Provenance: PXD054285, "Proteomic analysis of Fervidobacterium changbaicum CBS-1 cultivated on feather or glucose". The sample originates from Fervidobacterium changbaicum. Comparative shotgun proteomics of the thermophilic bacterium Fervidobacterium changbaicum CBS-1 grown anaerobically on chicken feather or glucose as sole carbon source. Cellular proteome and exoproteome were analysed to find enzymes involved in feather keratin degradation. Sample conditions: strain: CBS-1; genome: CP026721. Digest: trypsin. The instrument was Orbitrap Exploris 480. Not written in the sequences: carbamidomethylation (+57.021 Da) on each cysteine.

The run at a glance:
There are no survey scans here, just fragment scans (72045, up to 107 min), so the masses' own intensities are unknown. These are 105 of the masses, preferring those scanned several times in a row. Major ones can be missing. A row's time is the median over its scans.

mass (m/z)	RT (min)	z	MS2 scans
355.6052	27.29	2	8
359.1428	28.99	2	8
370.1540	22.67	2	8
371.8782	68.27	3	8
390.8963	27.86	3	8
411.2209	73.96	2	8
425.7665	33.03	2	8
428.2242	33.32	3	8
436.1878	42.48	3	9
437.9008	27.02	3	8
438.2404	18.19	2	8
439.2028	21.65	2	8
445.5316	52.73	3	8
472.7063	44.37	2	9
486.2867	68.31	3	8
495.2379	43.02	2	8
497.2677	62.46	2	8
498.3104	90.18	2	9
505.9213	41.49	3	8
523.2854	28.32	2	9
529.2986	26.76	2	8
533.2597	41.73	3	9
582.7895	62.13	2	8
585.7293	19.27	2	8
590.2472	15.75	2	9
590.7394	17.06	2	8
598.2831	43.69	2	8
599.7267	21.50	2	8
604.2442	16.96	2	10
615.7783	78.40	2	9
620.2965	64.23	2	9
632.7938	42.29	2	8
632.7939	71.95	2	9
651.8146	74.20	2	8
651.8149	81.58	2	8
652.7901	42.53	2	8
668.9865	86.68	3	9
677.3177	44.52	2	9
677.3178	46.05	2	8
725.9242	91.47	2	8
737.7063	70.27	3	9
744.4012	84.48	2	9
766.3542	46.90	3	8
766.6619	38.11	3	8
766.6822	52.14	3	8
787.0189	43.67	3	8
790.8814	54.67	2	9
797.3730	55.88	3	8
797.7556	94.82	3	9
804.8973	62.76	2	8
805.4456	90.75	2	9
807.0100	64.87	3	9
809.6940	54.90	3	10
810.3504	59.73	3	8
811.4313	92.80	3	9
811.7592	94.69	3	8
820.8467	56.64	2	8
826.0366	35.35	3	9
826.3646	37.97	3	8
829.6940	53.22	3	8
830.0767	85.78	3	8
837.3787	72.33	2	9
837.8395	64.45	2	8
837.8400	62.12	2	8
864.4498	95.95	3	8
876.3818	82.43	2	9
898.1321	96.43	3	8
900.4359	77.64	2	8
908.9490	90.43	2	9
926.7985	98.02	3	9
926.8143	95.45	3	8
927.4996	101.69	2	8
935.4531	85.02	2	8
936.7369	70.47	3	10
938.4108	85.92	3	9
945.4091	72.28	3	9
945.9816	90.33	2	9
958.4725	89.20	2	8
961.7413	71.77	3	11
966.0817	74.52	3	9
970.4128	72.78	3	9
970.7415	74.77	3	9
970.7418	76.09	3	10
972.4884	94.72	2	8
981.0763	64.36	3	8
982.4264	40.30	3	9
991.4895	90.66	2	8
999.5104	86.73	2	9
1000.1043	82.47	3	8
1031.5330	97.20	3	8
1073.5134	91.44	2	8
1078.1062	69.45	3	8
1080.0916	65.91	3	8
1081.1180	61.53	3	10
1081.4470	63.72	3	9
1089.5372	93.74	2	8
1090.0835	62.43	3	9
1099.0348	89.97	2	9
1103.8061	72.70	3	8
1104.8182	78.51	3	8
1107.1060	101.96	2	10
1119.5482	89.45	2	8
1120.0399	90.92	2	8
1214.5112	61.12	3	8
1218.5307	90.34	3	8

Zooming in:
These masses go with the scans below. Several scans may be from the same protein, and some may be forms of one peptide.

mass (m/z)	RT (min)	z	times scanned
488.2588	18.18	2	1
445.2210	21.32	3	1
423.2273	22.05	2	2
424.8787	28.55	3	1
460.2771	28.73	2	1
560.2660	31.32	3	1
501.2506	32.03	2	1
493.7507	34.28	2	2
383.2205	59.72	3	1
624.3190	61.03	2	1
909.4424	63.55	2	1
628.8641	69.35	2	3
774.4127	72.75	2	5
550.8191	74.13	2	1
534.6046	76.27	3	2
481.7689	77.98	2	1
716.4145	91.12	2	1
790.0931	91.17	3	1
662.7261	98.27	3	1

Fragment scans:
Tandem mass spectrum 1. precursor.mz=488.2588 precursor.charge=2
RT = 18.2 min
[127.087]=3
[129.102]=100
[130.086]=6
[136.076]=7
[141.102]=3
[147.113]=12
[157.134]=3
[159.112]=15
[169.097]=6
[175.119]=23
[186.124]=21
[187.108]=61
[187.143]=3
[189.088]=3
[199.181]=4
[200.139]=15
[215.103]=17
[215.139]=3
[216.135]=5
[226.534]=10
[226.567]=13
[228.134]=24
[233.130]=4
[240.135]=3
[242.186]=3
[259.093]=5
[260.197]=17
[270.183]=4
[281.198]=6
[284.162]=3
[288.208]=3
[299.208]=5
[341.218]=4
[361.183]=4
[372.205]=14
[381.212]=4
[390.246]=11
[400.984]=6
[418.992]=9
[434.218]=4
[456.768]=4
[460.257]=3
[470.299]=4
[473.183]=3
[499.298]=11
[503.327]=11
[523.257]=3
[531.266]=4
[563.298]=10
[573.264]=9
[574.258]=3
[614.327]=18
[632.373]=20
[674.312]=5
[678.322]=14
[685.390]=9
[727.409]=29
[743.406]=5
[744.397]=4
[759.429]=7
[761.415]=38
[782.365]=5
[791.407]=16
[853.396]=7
Peak assignments:
* 175.119 = y1
* 390.246 = y3
* 503.327 = y4
* 632.373 = y5
* 761.415 = y6
* 381.212 = y6++
* 215.103 = b2
* 473.183 = b4
* 743.406 = y6-H2O
* 372.205 = y6-H2O++
* 187.108 = a2
Top candidate: DVEELSKR
Estimated confidence: 0.98
Protein: Methyl-accepting chemotaxis protein (CBS1_06400, A0ABX5QSE9)

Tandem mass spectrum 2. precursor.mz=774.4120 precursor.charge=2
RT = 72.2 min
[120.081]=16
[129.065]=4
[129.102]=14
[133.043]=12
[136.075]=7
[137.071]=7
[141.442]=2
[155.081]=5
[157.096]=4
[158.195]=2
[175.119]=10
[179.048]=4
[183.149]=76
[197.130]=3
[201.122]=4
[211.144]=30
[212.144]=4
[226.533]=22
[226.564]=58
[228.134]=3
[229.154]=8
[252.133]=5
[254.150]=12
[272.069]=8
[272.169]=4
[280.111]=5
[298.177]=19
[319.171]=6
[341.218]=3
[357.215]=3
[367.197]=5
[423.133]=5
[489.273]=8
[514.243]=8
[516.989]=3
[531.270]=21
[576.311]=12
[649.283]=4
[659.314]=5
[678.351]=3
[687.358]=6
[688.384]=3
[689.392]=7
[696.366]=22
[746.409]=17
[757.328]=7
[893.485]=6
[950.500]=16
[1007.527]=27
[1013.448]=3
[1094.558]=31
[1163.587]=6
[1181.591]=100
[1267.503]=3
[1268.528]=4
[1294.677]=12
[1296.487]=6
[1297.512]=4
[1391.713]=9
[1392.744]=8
Peak assignments: no ion series assigned
Top candidate: unknown

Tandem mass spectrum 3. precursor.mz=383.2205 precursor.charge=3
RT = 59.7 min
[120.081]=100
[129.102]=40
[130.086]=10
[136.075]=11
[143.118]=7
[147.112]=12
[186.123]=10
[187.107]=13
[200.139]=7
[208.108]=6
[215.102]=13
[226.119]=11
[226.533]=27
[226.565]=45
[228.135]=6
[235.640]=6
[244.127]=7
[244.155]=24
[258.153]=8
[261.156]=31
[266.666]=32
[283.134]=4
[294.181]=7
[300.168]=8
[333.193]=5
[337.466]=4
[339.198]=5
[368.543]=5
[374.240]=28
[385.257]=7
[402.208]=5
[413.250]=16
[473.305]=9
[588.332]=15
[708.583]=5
Peak assignments:
* 147.112 = y1
* 261.156 = y2
* 374.240 = y3
* 473.305 = y4
* 588.332 = y5
* 186.123 = b2
* 300.168 = b3
* 413.250 = b4
* 129.102 = y1-H2O
* 130.086 = y1-NH3
* 244.127 = y2-NH3
* 385.257 = a4
* 187.107 = internal DV-CO
* 200.139 = internal NL-CO
* 215.102 = internal DV
* 228.135 = internal NL
* 120.081 = Imm-F
Top candidate: GKNLFDVLNK
Estimated confidence: 0.99
Protein: DNA mismatch repair protein MutS (mutS, A0ABX5QUP0)

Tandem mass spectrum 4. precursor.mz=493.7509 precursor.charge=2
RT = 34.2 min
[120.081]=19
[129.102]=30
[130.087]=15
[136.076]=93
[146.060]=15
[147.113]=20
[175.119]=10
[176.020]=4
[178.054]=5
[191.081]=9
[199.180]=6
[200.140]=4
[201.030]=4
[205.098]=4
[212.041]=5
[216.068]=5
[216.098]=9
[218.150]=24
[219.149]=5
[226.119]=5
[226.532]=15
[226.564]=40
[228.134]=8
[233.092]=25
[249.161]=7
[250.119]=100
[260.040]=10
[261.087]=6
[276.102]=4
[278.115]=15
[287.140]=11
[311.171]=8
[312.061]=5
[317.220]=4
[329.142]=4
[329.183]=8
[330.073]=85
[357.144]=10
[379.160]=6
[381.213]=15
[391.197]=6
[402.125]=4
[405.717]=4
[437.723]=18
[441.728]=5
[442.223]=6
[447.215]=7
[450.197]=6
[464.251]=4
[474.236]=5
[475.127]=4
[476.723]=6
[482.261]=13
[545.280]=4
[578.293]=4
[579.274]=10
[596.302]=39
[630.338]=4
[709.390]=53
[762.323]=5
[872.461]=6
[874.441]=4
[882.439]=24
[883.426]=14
Peak assignments:
* 147.113 = y1
* 218.150 = y2
* 381.213 = y3
* 482.261 = y4
* 596.302 = y5
* 709.390 = y6
* 278.115 = b2
* 391.197 = b3
* 129.102 = y1-H2O
* 130.087 = y1-NH3
* 200.140 = y2-H2O
* 464.251 = y4-H2O
* 578.293 = y5-H2O
* 579.274 = y5-NH3
* 261.087 = b2-NH3
* 250.119 = a2
* 216.098 = internal NT
* 228.134 = internal LN
* 311.171 = internal LNT-H2O
* 329.183 = internal LNT
* 379.160 = internal NTY
* 450.197 = internal NTYA
* 136.076 = Imm-Y
Top candidate: NYLNTYAK
Estimated confidence: 0.99
Protein: Methyl-accepting chemotaxis protein (CBS1_06400, A0ABX5QSE9)

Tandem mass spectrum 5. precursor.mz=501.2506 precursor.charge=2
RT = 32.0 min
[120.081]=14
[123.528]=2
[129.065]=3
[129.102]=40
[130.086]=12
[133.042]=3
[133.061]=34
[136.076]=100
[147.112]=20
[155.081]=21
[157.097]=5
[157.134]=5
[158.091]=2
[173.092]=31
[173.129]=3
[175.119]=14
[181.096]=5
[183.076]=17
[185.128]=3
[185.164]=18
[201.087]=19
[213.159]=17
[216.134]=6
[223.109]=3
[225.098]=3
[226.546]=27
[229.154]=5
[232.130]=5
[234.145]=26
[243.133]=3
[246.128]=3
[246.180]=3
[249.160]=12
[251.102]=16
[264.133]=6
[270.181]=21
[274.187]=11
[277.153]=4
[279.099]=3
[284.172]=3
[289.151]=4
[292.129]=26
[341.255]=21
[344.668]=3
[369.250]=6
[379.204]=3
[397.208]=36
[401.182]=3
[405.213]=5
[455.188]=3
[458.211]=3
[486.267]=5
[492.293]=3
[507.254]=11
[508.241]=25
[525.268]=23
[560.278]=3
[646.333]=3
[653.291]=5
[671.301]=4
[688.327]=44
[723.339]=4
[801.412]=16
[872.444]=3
Peak assignments:
* 147.112 = y1
* 234.145 = y2
* 397.208 = y3
* 525.268 = y4
* 688.327 = y5
* 344.668 = y5++
* 801.412 = y6
* 872.444 = y7
* 201.087 = b2
* 129.102 = y1-H2O
* 130.086 = y1-NH3
* 216.134 = y2-H2O
* 507.254 = y4-H2O
* 508.241 = y4-NH3
* 671.301 = y5-NH3
* 183.076 = b2-H2O
* 173.092 = a2
* 157.134 = internal AL-CO
* 185.128 = internal AL
* 223.109 = internal YS-CO
* 249.160 = internal LY-CO
* 251.102 = internal YS
* 264.133 = internal YQ-CO
* 277.153 = internal LY
* 292.129 = internal YQ
* 405.213 = internal LYQ
* 455.188 = internal YQY
* 136.076 = Imm-Y
Top candidate: EALYQYSK
Estimated confidence: 0.99
Protein: Methyl-accepting chemotaxis protein (CBS1_06400, A0ABX5QSE9)

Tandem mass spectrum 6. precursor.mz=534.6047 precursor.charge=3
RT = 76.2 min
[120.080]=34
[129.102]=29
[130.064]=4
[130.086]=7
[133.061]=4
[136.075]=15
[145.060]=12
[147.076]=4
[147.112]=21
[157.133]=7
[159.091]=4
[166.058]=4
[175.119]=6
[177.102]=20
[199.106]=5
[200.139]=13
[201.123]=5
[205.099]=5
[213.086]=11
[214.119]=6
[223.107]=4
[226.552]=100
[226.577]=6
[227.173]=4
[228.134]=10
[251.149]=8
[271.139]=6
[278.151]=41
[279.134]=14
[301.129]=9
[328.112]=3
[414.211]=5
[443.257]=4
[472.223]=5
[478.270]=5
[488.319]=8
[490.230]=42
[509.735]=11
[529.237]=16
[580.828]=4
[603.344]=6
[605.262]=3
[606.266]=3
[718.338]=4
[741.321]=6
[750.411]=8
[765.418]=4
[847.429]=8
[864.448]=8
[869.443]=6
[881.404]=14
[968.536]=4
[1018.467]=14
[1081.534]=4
Peak assignments:
* 147.112 = y1
* 278.151 = y2
* 490.230 = y4
* 605.262 = y5
* 718.338 = y6
* 881.404 = y7
* 1018.467 = y8
* 509.735 = y8++
* 145.060 = b2
* 129.102 = y1-H2O
* 130.086 = y1-NH3
* 472.223 = y4-H2O
* 271.139 = internal GVN
* 328.112 = internal DPD
* 414.211 = internal IHY
* 529.237 = internal HYID
* 136.075 = Imm-Y
Top candidate: SGVNLIHYIDPDMK
Estimated confidence: 0.99
Protein: Methyl-accepting chemotaxis protein (CBS1_06400, A0ABX5QSE9)

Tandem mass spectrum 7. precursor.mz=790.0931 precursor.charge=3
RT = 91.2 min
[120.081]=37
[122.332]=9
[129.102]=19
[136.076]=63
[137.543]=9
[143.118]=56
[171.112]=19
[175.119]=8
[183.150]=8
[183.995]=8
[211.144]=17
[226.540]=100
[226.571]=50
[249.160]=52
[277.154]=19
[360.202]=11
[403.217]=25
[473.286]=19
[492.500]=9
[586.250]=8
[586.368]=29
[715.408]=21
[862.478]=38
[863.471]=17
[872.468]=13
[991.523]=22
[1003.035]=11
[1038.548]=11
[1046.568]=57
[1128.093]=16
Peak assignments:
* 175.119 = y1
* 360.202 = y3
* 473.286 = y4
* 586.368 = y5
* 715.408 = y6
* 862.478 = y7
* 991.523 = y8
* 1003.035 = y17++
* 1046.568 = y18++
* 1128.093 = y19++
* 277.154 = b2
* 863.471 = y15-NH3++
* 249.160 = a2
* 183.150 = internal PI-CO
* 211.144 = internal PI
* 120.081 = Imm-F
* 136.076 = Imm-Y
Top candidate: LYSYVRPILSNAEFEILQGR
Estimated confidence: 0.99
Protein: DNA mismatch repair protein MutS (mutS, A0ABX5QUP0)

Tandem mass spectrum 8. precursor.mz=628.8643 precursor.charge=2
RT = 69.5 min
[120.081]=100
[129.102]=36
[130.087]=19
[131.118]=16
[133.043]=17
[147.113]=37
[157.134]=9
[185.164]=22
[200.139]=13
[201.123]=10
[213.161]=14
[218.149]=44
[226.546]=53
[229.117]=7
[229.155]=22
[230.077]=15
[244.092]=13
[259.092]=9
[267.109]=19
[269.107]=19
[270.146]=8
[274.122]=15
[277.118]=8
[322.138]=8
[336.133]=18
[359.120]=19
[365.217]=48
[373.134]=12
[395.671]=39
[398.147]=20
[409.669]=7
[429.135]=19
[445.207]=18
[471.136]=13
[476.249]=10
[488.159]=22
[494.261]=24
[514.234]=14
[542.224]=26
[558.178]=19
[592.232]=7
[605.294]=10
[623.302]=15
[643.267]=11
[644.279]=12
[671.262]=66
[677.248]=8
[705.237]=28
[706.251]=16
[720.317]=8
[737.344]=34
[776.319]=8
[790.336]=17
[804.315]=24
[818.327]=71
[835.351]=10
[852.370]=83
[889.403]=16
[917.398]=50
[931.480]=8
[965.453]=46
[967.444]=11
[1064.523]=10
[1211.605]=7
Peak assignments:
* 147.113 = y1
* 931.480 = y8
* 213.161 = b2
* 129.102 = y1-H2O
* 130.087 = y1-NH3
* 185.164 = a2
Top candidate: VLLNSLLNDQK
Estimated confidence: 0.90
Protein: Methyl-accepting chemotaxis protein (CBS1_06400, A0ABX5QSE9)
Further peaks fit a co-eluting peptide: ICMHEFVIDNEEFAK [z=3] - y2 218.149, b2 274.122, y3 365.217, y4 494.261, b4 542.224, y5 623.302, b5 671.262, y6 737.344, b6 818.327, y7 852.370, b7 917.398, y8 965.453, y9 1064.523

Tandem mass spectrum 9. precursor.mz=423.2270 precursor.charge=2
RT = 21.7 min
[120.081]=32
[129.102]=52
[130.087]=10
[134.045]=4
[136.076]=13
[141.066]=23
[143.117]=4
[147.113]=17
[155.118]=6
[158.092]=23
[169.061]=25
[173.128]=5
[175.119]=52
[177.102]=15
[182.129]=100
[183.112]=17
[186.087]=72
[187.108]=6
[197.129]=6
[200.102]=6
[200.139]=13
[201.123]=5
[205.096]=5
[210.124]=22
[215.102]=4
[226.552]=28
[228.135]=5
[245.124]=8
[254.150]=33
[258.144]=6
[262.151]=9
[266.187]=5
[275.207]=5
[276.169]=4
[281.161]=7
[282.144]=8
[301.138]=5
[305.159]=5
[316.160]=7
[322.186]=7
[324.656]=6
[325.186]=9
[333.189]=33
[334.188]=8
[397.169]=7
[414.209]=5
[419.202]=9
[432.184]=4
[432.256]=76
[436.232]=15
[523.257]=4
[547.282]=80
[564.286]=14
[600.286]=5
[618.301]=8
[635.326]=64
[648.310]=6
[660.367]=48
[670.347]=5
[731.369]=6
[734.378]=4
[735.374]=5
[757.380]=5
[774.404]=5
Peak assignments:
* 175.119 = y1
* 262.151 = y2
* 333.189 = y3
* 432.256 = y4
* 547.282 = y5
* 660.367 = y6
* 774.404 = y7
* 186.087 = b2
* 245.124 = y2-NH3
* 316.160 = y3-NH3
* 757.380 = y7-NH3
* 169.061 = b2-NH3
* 281.161 = b3-H2O
* 282.144 = b3-NH3
* 397.169 = b4-NH3
* 158.092 = a2
* 187.108 = internal DV-CO
* 200.139 = internal NL-CO
* 215.102 = internal DV
* 228.135 = internal NL
* 258.144 = internal VAS
Top candidate: ANLDVASR
Estimated confidence: 0.99
Protein: Na+/H+ antiporter subunit D (CBS1_07735, A0ABX5QT69)

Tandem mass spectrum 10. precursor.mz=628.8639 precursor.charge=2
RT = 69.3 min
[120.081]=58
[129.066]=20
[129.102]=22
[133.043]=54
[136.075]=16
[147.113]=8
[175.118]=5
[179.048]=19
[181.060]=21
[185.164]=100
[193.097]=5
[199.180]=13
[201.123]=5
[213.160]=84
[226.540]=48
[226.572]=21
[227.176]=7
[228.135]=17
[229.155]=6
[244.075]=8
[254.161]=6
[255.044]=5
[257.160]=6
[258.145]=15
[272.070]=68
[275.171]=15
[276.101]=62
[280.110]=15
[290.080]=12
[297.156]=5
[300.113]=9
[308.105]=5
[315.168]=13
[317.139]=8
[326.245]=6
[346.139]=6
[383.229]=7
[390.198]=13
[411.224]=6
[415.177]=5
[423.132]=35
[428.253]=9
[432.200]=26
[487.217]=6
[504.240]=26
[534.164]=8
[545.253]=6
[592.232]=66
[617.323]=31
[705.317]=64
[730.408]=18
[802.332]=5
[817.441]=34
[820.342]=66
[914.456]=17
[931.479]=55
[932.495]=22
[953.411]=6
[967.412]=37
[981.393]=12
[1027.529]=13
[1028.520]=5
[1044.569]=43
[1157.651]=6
Same precursor as scan 8 and at about the same time. The peaks in common include scan 8's b2, y1 and y8.
Peak assignments:
* 147.113 = y1
* 275.171 = y2
* 390.198 = y3
* 504.240 = y4
* 617.323 = y5
* 730.408 = y6
* 817.441 = y7
* 931.479 = y8
* 1044.569 = y9
* 1157.651 = y10
* 213.160 = b2
* 326.245 = b3
* 129.102 = y1-H2O
* 257.160 = y2-H2O
* 258.145 = y2-NH3
* 487.217 = y4-NH3
* 914.456 = y8-NH3
* 185.164 = a2
* 297.156 = internal LNS-H2O
* 315.168 = internal LNS
* 428.253 = internal LLNS
Top candidate: VLLNSLLNDQK
Estimated confidence: 0.99
Protein: Methyl-accepting chemotaxis protein (CBS1_06400, A0ABX5QSE9)

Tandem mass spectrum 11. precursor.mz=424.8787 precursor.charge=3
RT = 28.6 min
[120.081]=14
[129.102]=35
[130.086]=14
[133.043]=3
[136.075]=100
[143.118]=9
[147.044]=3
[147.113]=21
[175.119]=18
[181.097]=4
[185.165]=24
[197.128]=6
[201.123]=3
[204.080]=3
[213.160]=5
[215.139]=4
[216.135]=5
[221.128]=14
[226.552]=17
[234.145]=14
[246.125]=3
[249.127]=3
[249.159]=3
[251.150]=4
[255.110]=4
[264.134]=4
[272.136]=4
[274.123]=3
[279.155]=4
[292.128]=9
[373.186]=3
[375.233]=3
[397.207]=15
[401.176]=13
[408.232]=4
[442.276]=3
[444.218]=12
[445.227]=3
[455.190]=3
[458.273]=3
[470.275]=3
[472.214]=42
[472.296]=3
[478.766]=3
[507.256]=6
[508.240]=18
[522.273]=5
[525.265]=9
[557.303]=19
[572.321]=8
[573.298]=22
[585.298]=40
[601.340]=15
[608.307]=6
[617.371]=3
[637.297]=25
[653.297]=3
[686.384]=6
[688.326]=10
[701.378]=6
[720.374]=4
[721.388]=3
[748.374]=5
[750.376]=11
Against scan 5, the neutral mass is about 271.13 Da heavier. Shared peaks include that scan's y1, y2, y3, y4 and y5. Shifted by that mass: scan 5's b2 to 472.214 (b4 here).
Peak assignments:
* 147.113 = y1
* 234.145 = y2
* 397.207 = y3
* 525.265 = y4
* 688.326 = y5
* 272.136 = b2
* 401.176 = b3
* 472.214 = b4
* 585.298 = b5
* 129.102 = y1-H2O
* 130.086 = y1-NH3
* 216.135 = y2-H2O
* 507.256 = y4-H2O
* 508.240 = y4-NH3
* 255.110 = b2-NH3
* 455.190 = b4-NH3
* 373.186 = a3
* 444.218 = a4
* 557.303 = a5
* 264.134 = internal YQ-CO
* 292.128 = internal YQ
* 470.275 = internal REAL
* 136.075 = Imm-Y
Top candidate: DREALYQYSK
Estimated confidence: 0.99
Protein: Methyl-accepting chemotaxis protein (CBS1_06400, A0ABX5QSE9)

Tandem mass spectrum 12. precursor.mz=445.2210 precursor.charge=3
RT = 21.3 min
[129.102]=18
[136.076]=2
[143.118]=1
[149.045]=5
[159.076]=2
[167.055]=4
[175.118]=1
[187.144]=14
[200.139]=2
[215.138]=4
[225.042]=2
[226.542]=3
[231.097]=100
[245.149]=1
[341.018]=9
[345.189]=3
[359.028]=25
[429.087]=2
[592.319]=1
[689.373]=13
Peak assignments: no ion series assigned
Top candidate: unknown

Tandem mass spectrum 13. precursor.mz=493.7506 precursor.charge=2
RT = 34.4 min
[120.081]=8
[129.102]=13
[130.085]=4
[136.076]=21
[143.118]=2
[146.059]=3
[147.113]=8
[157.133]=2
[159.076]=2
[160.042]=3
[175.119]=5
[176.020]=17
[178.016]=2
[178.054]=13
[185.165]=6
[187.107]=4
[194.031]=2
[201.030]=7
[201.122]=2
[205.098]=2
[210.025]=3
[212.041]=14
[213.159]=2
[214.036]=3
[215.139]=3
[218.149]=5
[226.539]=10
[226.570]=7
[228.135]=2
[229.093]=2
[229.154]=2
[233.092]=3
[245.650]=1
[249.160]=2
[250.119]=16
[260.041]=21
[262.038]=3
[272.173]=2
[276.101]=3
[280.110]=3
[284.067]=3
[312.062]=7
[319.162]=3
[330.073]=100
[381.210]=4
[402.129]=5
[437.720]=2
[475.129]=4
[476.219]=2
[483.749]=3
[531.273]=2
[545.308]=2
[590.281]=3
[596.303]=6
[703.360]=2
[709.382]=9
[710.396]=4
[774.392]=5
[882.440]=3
Same precursor as scan 4 and at about the same time. Shared peaks include that scan's y1, y2, y3, y5 and y6.
Peak assignments:
* 147.113 = y1
* 218.149 = y2
* 381.210 = y3
* 596.303 = y5
* 709.382 = y6
* 129.102 = y1-H2O
* 130.085 = y1-NH3
* 201.122 = y2-NH3
* 250.119 = a2
* 136.076 = Imm-Y
Top candidate: NYLNTYAK
Estimated confidence: 0.98
Protein: Methyl-accepting chemotaxis protein (CBS1_06400, A0ABX5QSE9)

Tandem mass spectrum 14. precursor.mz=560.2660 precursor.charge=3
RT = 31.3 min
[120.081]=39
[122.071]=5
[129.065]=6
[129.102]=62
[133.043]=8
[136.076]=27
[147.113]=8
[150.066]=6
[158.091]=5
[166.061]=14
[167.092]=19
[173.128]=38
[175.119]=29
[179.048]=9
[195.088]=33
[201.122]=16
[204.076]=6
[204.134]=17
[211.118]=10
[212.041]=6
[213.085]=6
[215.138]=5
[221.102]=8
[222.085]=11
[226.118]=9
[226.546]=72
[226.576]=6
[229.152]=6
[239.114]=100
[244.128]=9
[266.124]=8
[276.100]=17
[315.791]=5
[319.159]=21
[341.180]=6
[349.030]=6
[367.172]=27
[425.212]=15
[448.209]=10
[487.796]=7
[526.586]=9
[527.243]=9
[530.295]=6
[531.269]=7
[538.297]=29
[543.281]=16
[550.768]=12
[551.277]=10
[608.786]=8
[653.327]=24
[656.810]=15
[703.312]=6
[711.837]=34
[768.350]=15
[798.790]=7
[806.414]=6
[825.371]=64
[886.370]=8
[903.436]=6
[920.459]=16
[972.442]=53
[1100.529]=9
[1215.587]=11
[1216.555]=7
Peak assignments:
* 175.119 = y1
* 425.212 = y3
* 538.297 = y4
* 653.327 = y5
* 768.350 = y6
* 825.371 = y7
* 972.442 = y8
* 1100.529 = y9
* 550.768 = y9++
* 656.810 = y11++
* 239.114 = b2
* 367.172 = b3
* 158.091 = y1-NH3
* 711.837 = y12-H2O++
* 221.102 = b2-H2O
* 211.118 = a2
* 173.128 = internal LS-CO
* 201.122 = internal LS
* 213.085 = internal PD
* 226.118 = internal QP
* 244.128 = internal DK
* 266.124 = internal HQ
* 341.180 = internal PDK
* 120.081 = Imm-F
* 136.076 = Imm-Y
Top candidate: THQPDKFGDDLSYR
Estimated confidence: 0.99
Protein: Methyl-accepting chemotaxis protein (CBS1_06400, A0ABX5QSE9)

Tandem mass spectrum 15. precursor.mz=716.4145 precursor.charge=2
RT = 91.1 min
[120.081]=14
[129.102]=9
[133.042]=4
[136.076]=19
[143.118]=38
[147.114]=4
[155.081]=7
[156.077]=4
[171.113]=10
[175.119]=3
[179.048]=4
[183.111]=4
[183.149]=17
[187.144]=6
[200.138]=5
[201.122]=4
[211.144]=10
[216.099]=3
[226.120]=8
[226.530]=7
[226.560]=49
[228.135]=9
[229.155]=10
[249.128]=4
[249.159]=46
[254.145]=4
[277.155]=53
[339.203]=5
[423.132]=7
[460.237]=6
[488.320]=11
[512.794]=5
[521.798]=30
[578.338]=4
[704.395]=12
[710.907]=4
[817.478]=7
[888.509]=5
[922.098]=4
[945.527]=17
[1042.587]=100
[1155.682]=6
Peak assignments:
* 175.119 = y1
* 488.320 = y4
* 704.395 = y6
* 817.478 = y7
* 888.509 = y8
* 945.527 = y9
* 1042.587 = y10
* 521.798 = y10++
* 1155.682 = y11
* 578.338 = y11++
* 277.155 = b2
* 512.794 = y10-H2O++
* 249.159 = a2
* 155.081 = internal PG
* 183.111 = internal SI-H2O
* 183.149 = internal IP-CO
* 201.122 = internal SI
* 211.144 = internal IP
* 226.120 = internal PGA
* 339.203 = internal IPGA
* 136.076 = Imm-Y
Top candidate: IYIPGALTDSILR
Estimated confidence: 0.99
Protein: Uncharacterized protein (CBS1_00020, A0AAE6CET3)

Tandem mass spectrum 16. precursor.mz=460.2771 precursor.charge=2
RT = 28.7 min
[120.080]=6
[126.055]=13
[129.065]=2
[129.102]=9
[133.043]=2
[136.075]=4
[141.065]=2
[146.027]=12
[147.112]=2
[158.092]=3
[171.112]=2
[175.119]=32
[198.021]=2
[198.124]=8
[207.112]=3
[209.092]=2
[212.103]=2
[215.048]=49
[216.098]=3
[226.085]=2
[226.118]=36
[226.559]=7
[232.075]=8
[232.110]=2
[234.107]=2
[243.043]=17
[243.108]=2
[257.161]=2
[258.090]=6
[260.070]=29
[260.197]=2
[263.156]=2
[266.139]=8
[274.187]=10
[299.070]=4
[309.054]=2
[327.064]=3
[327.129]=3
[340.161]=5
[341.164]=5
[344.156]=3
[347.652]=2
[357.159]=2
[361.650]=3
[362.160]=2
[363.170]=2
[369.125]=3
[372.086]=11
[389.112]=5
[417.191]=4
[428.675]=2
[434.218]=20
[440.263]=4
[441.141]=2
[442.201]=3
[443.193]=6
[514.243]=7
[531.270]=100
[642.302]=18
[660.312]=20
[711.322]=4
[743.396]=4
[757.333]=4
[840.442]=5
Peak assignments:
* 175.119 = y1
* 212.103 = b2
* 158.092 = y1-NH3
Top candidate: PNLVAHLR
Estimated confidence: 0.80
Protein: Metal-dependent hydrolase (CBS1_06545, A0ABX5QSC9), if the peptide is right

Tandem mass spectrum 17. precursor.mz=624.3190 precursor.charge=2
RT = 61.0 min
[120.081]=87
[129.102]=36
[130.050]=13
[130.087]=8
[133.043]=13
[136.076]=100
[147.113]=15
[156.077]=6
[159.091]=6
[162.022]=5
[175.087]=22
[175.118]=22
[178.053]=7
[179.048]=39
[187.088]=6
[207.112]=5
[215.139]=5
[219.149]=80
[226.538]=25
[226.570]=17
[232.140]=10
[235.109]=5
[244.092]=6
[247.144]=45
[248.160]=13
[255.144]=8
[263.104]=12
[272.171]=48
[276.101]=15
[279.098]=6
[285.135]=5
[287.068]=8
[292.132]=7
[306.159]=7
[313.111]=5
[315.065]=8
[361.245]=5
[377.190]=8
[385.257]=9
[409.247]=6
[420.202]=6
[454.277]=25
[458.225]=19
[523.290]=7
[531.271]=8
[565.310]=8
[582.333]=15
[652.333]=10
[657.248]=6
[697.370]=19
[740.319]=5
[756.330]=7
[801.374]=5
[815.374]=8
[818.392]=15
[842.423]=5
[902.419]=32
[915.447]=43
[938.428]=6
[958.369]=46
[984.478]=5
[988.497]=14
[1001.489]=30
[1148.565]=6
Peak assignments:
* 147.113 = y1
* 409.247 = y3
* 523.290 = y4
* 652.333 = y5
* 902.419 = y7
* 1001.489 = y8
* 1148.565 = y9
* 247.144 = b2
* 129.102 = y1-H2O
* 130.087 = y1-NH3
* 984.478 = y8-NH3
* 219.149 = a2
* 120.081 = Imm-F
* 136.076 = Imm-Y
Top candidate: VFVSYENYVK
Estimated confidence: 0.99
Protein: Uncharacterized protein (CBS1_00020, A0AAE6CET3)

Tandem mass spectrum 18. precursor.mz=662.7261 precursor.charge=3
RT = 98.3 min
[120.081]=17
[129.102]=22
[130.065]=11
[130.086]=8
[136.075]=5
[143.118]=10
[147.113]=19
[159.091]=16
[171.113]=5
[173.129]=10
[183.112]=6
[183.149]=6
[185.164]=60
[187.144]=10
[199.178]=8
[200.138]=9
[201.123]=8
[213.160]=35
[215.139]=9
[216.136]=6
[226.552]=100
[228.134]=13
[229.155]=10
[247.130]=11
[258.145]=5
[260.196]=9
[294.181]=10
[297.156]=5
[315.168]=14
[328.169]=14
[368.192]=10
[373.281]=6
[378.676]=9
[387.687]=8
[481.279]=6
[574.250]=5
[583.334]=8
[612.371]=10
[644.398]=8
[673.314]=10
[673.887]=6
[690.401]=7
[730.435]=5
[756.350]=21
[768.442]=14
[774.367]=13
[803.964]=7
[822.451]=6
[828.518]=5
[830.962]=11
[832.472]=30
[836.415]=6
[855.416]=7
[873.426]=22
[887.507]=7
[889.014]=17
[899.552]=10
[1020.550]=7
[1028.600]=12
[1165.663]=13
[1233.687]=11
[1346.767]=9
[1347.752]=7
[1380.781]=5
Compared with scan 10, the neutral mass is about 729.44 Da heavier. Shared peaks include scan 10's b2 and y1. Moved by the same mass: scan 10's y4 to 1233.687 (y10 here), y5 to 1346.767 (y11 here).
Peak assignments:
* 147.113 = y1
* 294.181 = y2
* 1233.687 = y10
* 1346.767 = y11
* 673.887 = y11++
* 730.435 = y12++
* 830.962 = y14++
* 887.507 = y15++
* 213.160 = b2
* 129.102 = y1-H2O
* 130.086 = y1-NH3
* 822.451 = y14-NH3++
* 185.164 = a2
* 297.156 = internal LNS-H2O
* 315.168 = internal LNS
* 120.081 = Imm-F
Top candidate: VLLNSLLNDQKVIELFK
Estimated confidence: 0.90
Protein: Methyl-accepting chemotaxis protein (CBS1_06400, A0ABX5QSE9)

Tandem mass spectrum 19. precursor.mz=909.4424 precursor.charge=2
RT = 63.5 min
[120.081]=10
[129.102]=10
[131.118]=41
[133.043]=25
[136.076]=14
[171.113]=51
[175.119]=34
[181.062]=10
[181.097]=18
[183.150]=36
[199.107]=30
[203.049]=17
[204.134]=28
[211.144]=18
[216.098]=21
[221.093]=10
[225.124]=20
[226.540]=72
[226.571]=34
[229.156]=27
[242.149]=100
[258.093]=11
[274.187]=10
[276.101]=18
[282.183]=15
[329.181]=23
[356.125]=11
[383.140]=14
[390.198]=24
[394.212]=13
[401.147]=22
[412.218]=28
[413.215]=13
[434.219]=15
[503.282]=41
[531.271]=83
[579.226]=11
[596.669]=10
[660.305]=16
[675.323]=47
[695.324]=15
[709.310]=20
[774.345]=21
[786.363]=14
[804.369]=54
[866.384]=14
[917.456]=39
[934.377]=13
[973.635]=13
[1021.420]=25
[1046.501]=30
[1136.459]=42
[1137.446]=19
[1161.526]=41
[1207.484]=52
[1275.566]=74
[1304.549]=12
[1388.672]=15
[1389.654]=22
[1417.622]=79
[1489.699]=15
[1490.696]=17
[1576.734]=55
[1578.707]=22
Peak assignments:
* 204.134 = y2
* 390.198 = y4
* 503.282 = y5
* 675.323 = y7
* 804.369 = y8
* 917.456 = y9
* 1046.501 = y10
* 1161.526 = y11
* 1275.566 = y12
* 1489.699 = y14
* 1576.734 = y15
* 242.149 = b2
* 329.181 = b3
* 129.102 = y1-H2O
* 786.363 = y8-H2O
* 225.124 = b2-NH3
* 412.218 = b4-H2O
* 1490.696 = y14 isotope
Top candidate: IQSTINDEIEGDLGEGK
Estimated confidence: 0.99
Protein: DNA mismatch repair protein MutS (mutS, A0ABX5QUP0)

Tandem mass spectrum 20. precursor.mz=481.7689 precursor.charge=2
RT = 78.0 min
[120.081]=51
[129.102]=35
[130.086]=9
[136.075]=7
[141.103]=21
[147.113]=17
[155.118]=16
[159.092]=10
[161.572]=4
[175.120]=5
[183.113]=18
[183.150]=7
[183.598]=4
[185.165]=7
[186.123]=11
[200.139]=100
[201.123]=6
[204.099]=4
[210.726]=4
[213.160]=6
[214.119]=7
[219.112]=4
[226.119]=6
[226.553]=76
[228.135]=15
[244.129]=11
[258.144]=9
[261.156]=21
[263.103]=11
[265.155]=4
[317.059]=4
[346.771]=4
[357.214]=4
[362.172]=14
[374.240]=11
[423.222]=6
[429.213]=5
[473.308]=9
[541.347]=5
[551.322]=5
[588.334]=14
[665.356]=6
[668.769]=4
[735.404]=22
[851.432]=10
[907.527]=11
Compared with scan 3, this peptide measures about 185.12 Da lighter. Recurring here: scan 3's y1, y2, y3, y4 and y5. Moved by the same mass: scan 3's b4 to 228.135 (b2 here).
Peak assignments:
* 147.113 = y1
* 261.156 = y2
* 374.240 = y3
* 473.308 = y4
* 588.334 = y5
* 735.404 = y6
* 228.135 = b2
* 129.102 = y1-H2O
* 130.086 = y1-NH3
* 244.129 = y2-NH3
* 357.214 = y3-NH3
* 200.139 = a2
* 185.165 = internal VL-CO
* 213.160 = internal VL
* 263.103 = internal FD
* 362.172 = internal FDV
* 120.081 = Imm-F
Top candidate: NLFDVLNK
Estimated confidence: 0.99
Protein: DNA mismatch repair protein MutS (mutS, A0ABX5QUP0)

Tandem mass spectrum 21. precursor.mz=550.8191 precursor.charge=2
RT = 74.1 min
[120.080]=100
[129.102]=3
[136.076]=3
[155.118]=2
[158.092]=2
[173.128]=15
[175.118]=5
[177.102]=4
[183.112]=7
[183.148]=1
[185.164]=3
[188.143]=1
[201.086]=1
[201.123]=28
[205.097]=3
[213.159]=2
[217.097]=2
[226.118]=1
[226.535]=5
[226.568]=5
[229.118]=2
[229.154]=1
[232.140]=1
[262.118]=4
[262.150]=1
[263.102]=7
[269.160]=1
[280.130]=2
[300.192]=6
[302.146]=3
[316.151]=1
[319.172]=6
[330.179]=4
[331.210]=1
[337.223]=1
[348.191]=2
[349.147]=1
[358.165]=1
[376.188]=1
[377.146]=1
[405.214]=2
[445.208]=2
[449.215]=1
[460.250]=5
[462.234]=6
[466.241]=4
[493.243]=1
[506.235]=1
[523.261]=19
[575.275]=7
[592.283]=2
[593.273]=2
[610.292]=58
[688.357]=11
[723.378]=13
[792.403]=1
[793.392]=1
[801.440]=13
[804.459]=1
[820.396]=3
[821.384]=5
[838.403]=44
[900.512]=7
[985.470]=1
Peak assignments:
* 175.118 = y1
* 232.140 = y2
* 331.210 = y3
* 460.250 = y4
* 575.275 = y5
* 688.357 = y6
* 801.440 = y7
* 900.512 = y8
* 201.123 = b2
* 300.192 = b3
* 158.092 = y1-NH3
* 183.112 = b2-H2O
* 173.128 = a2
Top candidate: SLVLLDEVGR
Estimated confidence: 0.99
Protein: DNA mismatch repair protein MutS (mutS, A0ABX5QUP0)

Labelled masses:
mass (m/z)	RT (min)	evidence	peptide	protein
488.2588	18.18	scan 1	DVEELSKR	Methyl-accepting chemotaxis protein (A0ABX5QSE9)
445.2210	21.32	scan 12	unknown	-
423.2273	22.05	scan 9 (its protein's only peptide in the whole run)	ANLDVASR	Na+/H+ antiporter subunit D (A0ABX5QT69) (rests on one peptide)
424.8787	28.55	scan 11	DREALYQYSK	Methyl-accepting chemotaxis protein (A0ABX5QSE9)
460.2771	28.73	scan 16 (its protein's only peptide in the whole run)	PNLVAHLR (uncertain)	Metal-dependent hydrolase (A0ABX5QSC9), if the peptide is right (rests on one peptide)
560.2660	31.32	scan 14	THQPDKFGDDLSYR	Methyl-accepting chemotaxis protein (A0ABX5QSE9)
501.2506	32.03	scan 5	EALYQYSK	Methyl-accepting chemotaxis protein (A0ABX5QSE9)
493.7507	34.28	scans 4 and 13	NYLNTYAK	Methyl-accepting chemotaxis protein (A0ABX5QSE9)
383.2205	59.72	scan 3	GKNLFDVLNK	mutS
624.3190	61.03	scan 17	VFVSYENYVK	Uncharacterized protein (A0AAE6CET3)
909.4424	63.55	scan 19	IQSTINDEIEGDLGEGK	mutS
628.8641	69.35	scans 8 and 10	VLLNSLLNDQK	Methyl-accepting chemotaxis protein (A0ABX5QSE9)
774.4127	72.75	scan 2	unknown	-
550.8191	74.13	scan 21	SLVLLDEVGR	mutS
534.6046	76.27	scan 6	SGVNLIHYIDPDMK	Methyl-accepting chemotaxis protein (A0ABX5QSE9)
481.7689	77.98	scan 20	NLFDVLNK	mutS
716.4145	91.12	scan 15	IYIPGALTDSILR	Uncharacterized protein (A0AAE6CET3)
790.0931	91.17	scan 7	LYSYVRPILSNAEFEILQGR	mutS
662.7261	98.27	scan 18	VLLNSLLNDQKVIELFK	Methyl-accepting chemotaxis protein (A0ABX5QSE9)

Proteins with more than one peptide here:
- Scans 1, 4, 5, 6, 8, 10, 11, 13, 14 and 18: 8 peptides of Methyl-accepting chemotaxis protein (CBS1_06400, A0ABX5QSE9). These scans cover residues 64-80, 83-114, 119-132 and 265-272 of its 655 residues.
- Scans 3, 7, 19, 20 and 21: 5 peptides of DNA mismatch repair protein MutS (mutS, A0ABX5QUP0). These scans cover residues 267-276, 387-403, 544-563 and 666-675 of its 810 residues.
- Scans 15 and 17: 2 peptides of Uncharacterized protein (CBS1_00020, A0AAE6CET3). These scans cover residues 261-273 and 291-300 of its 356 residues.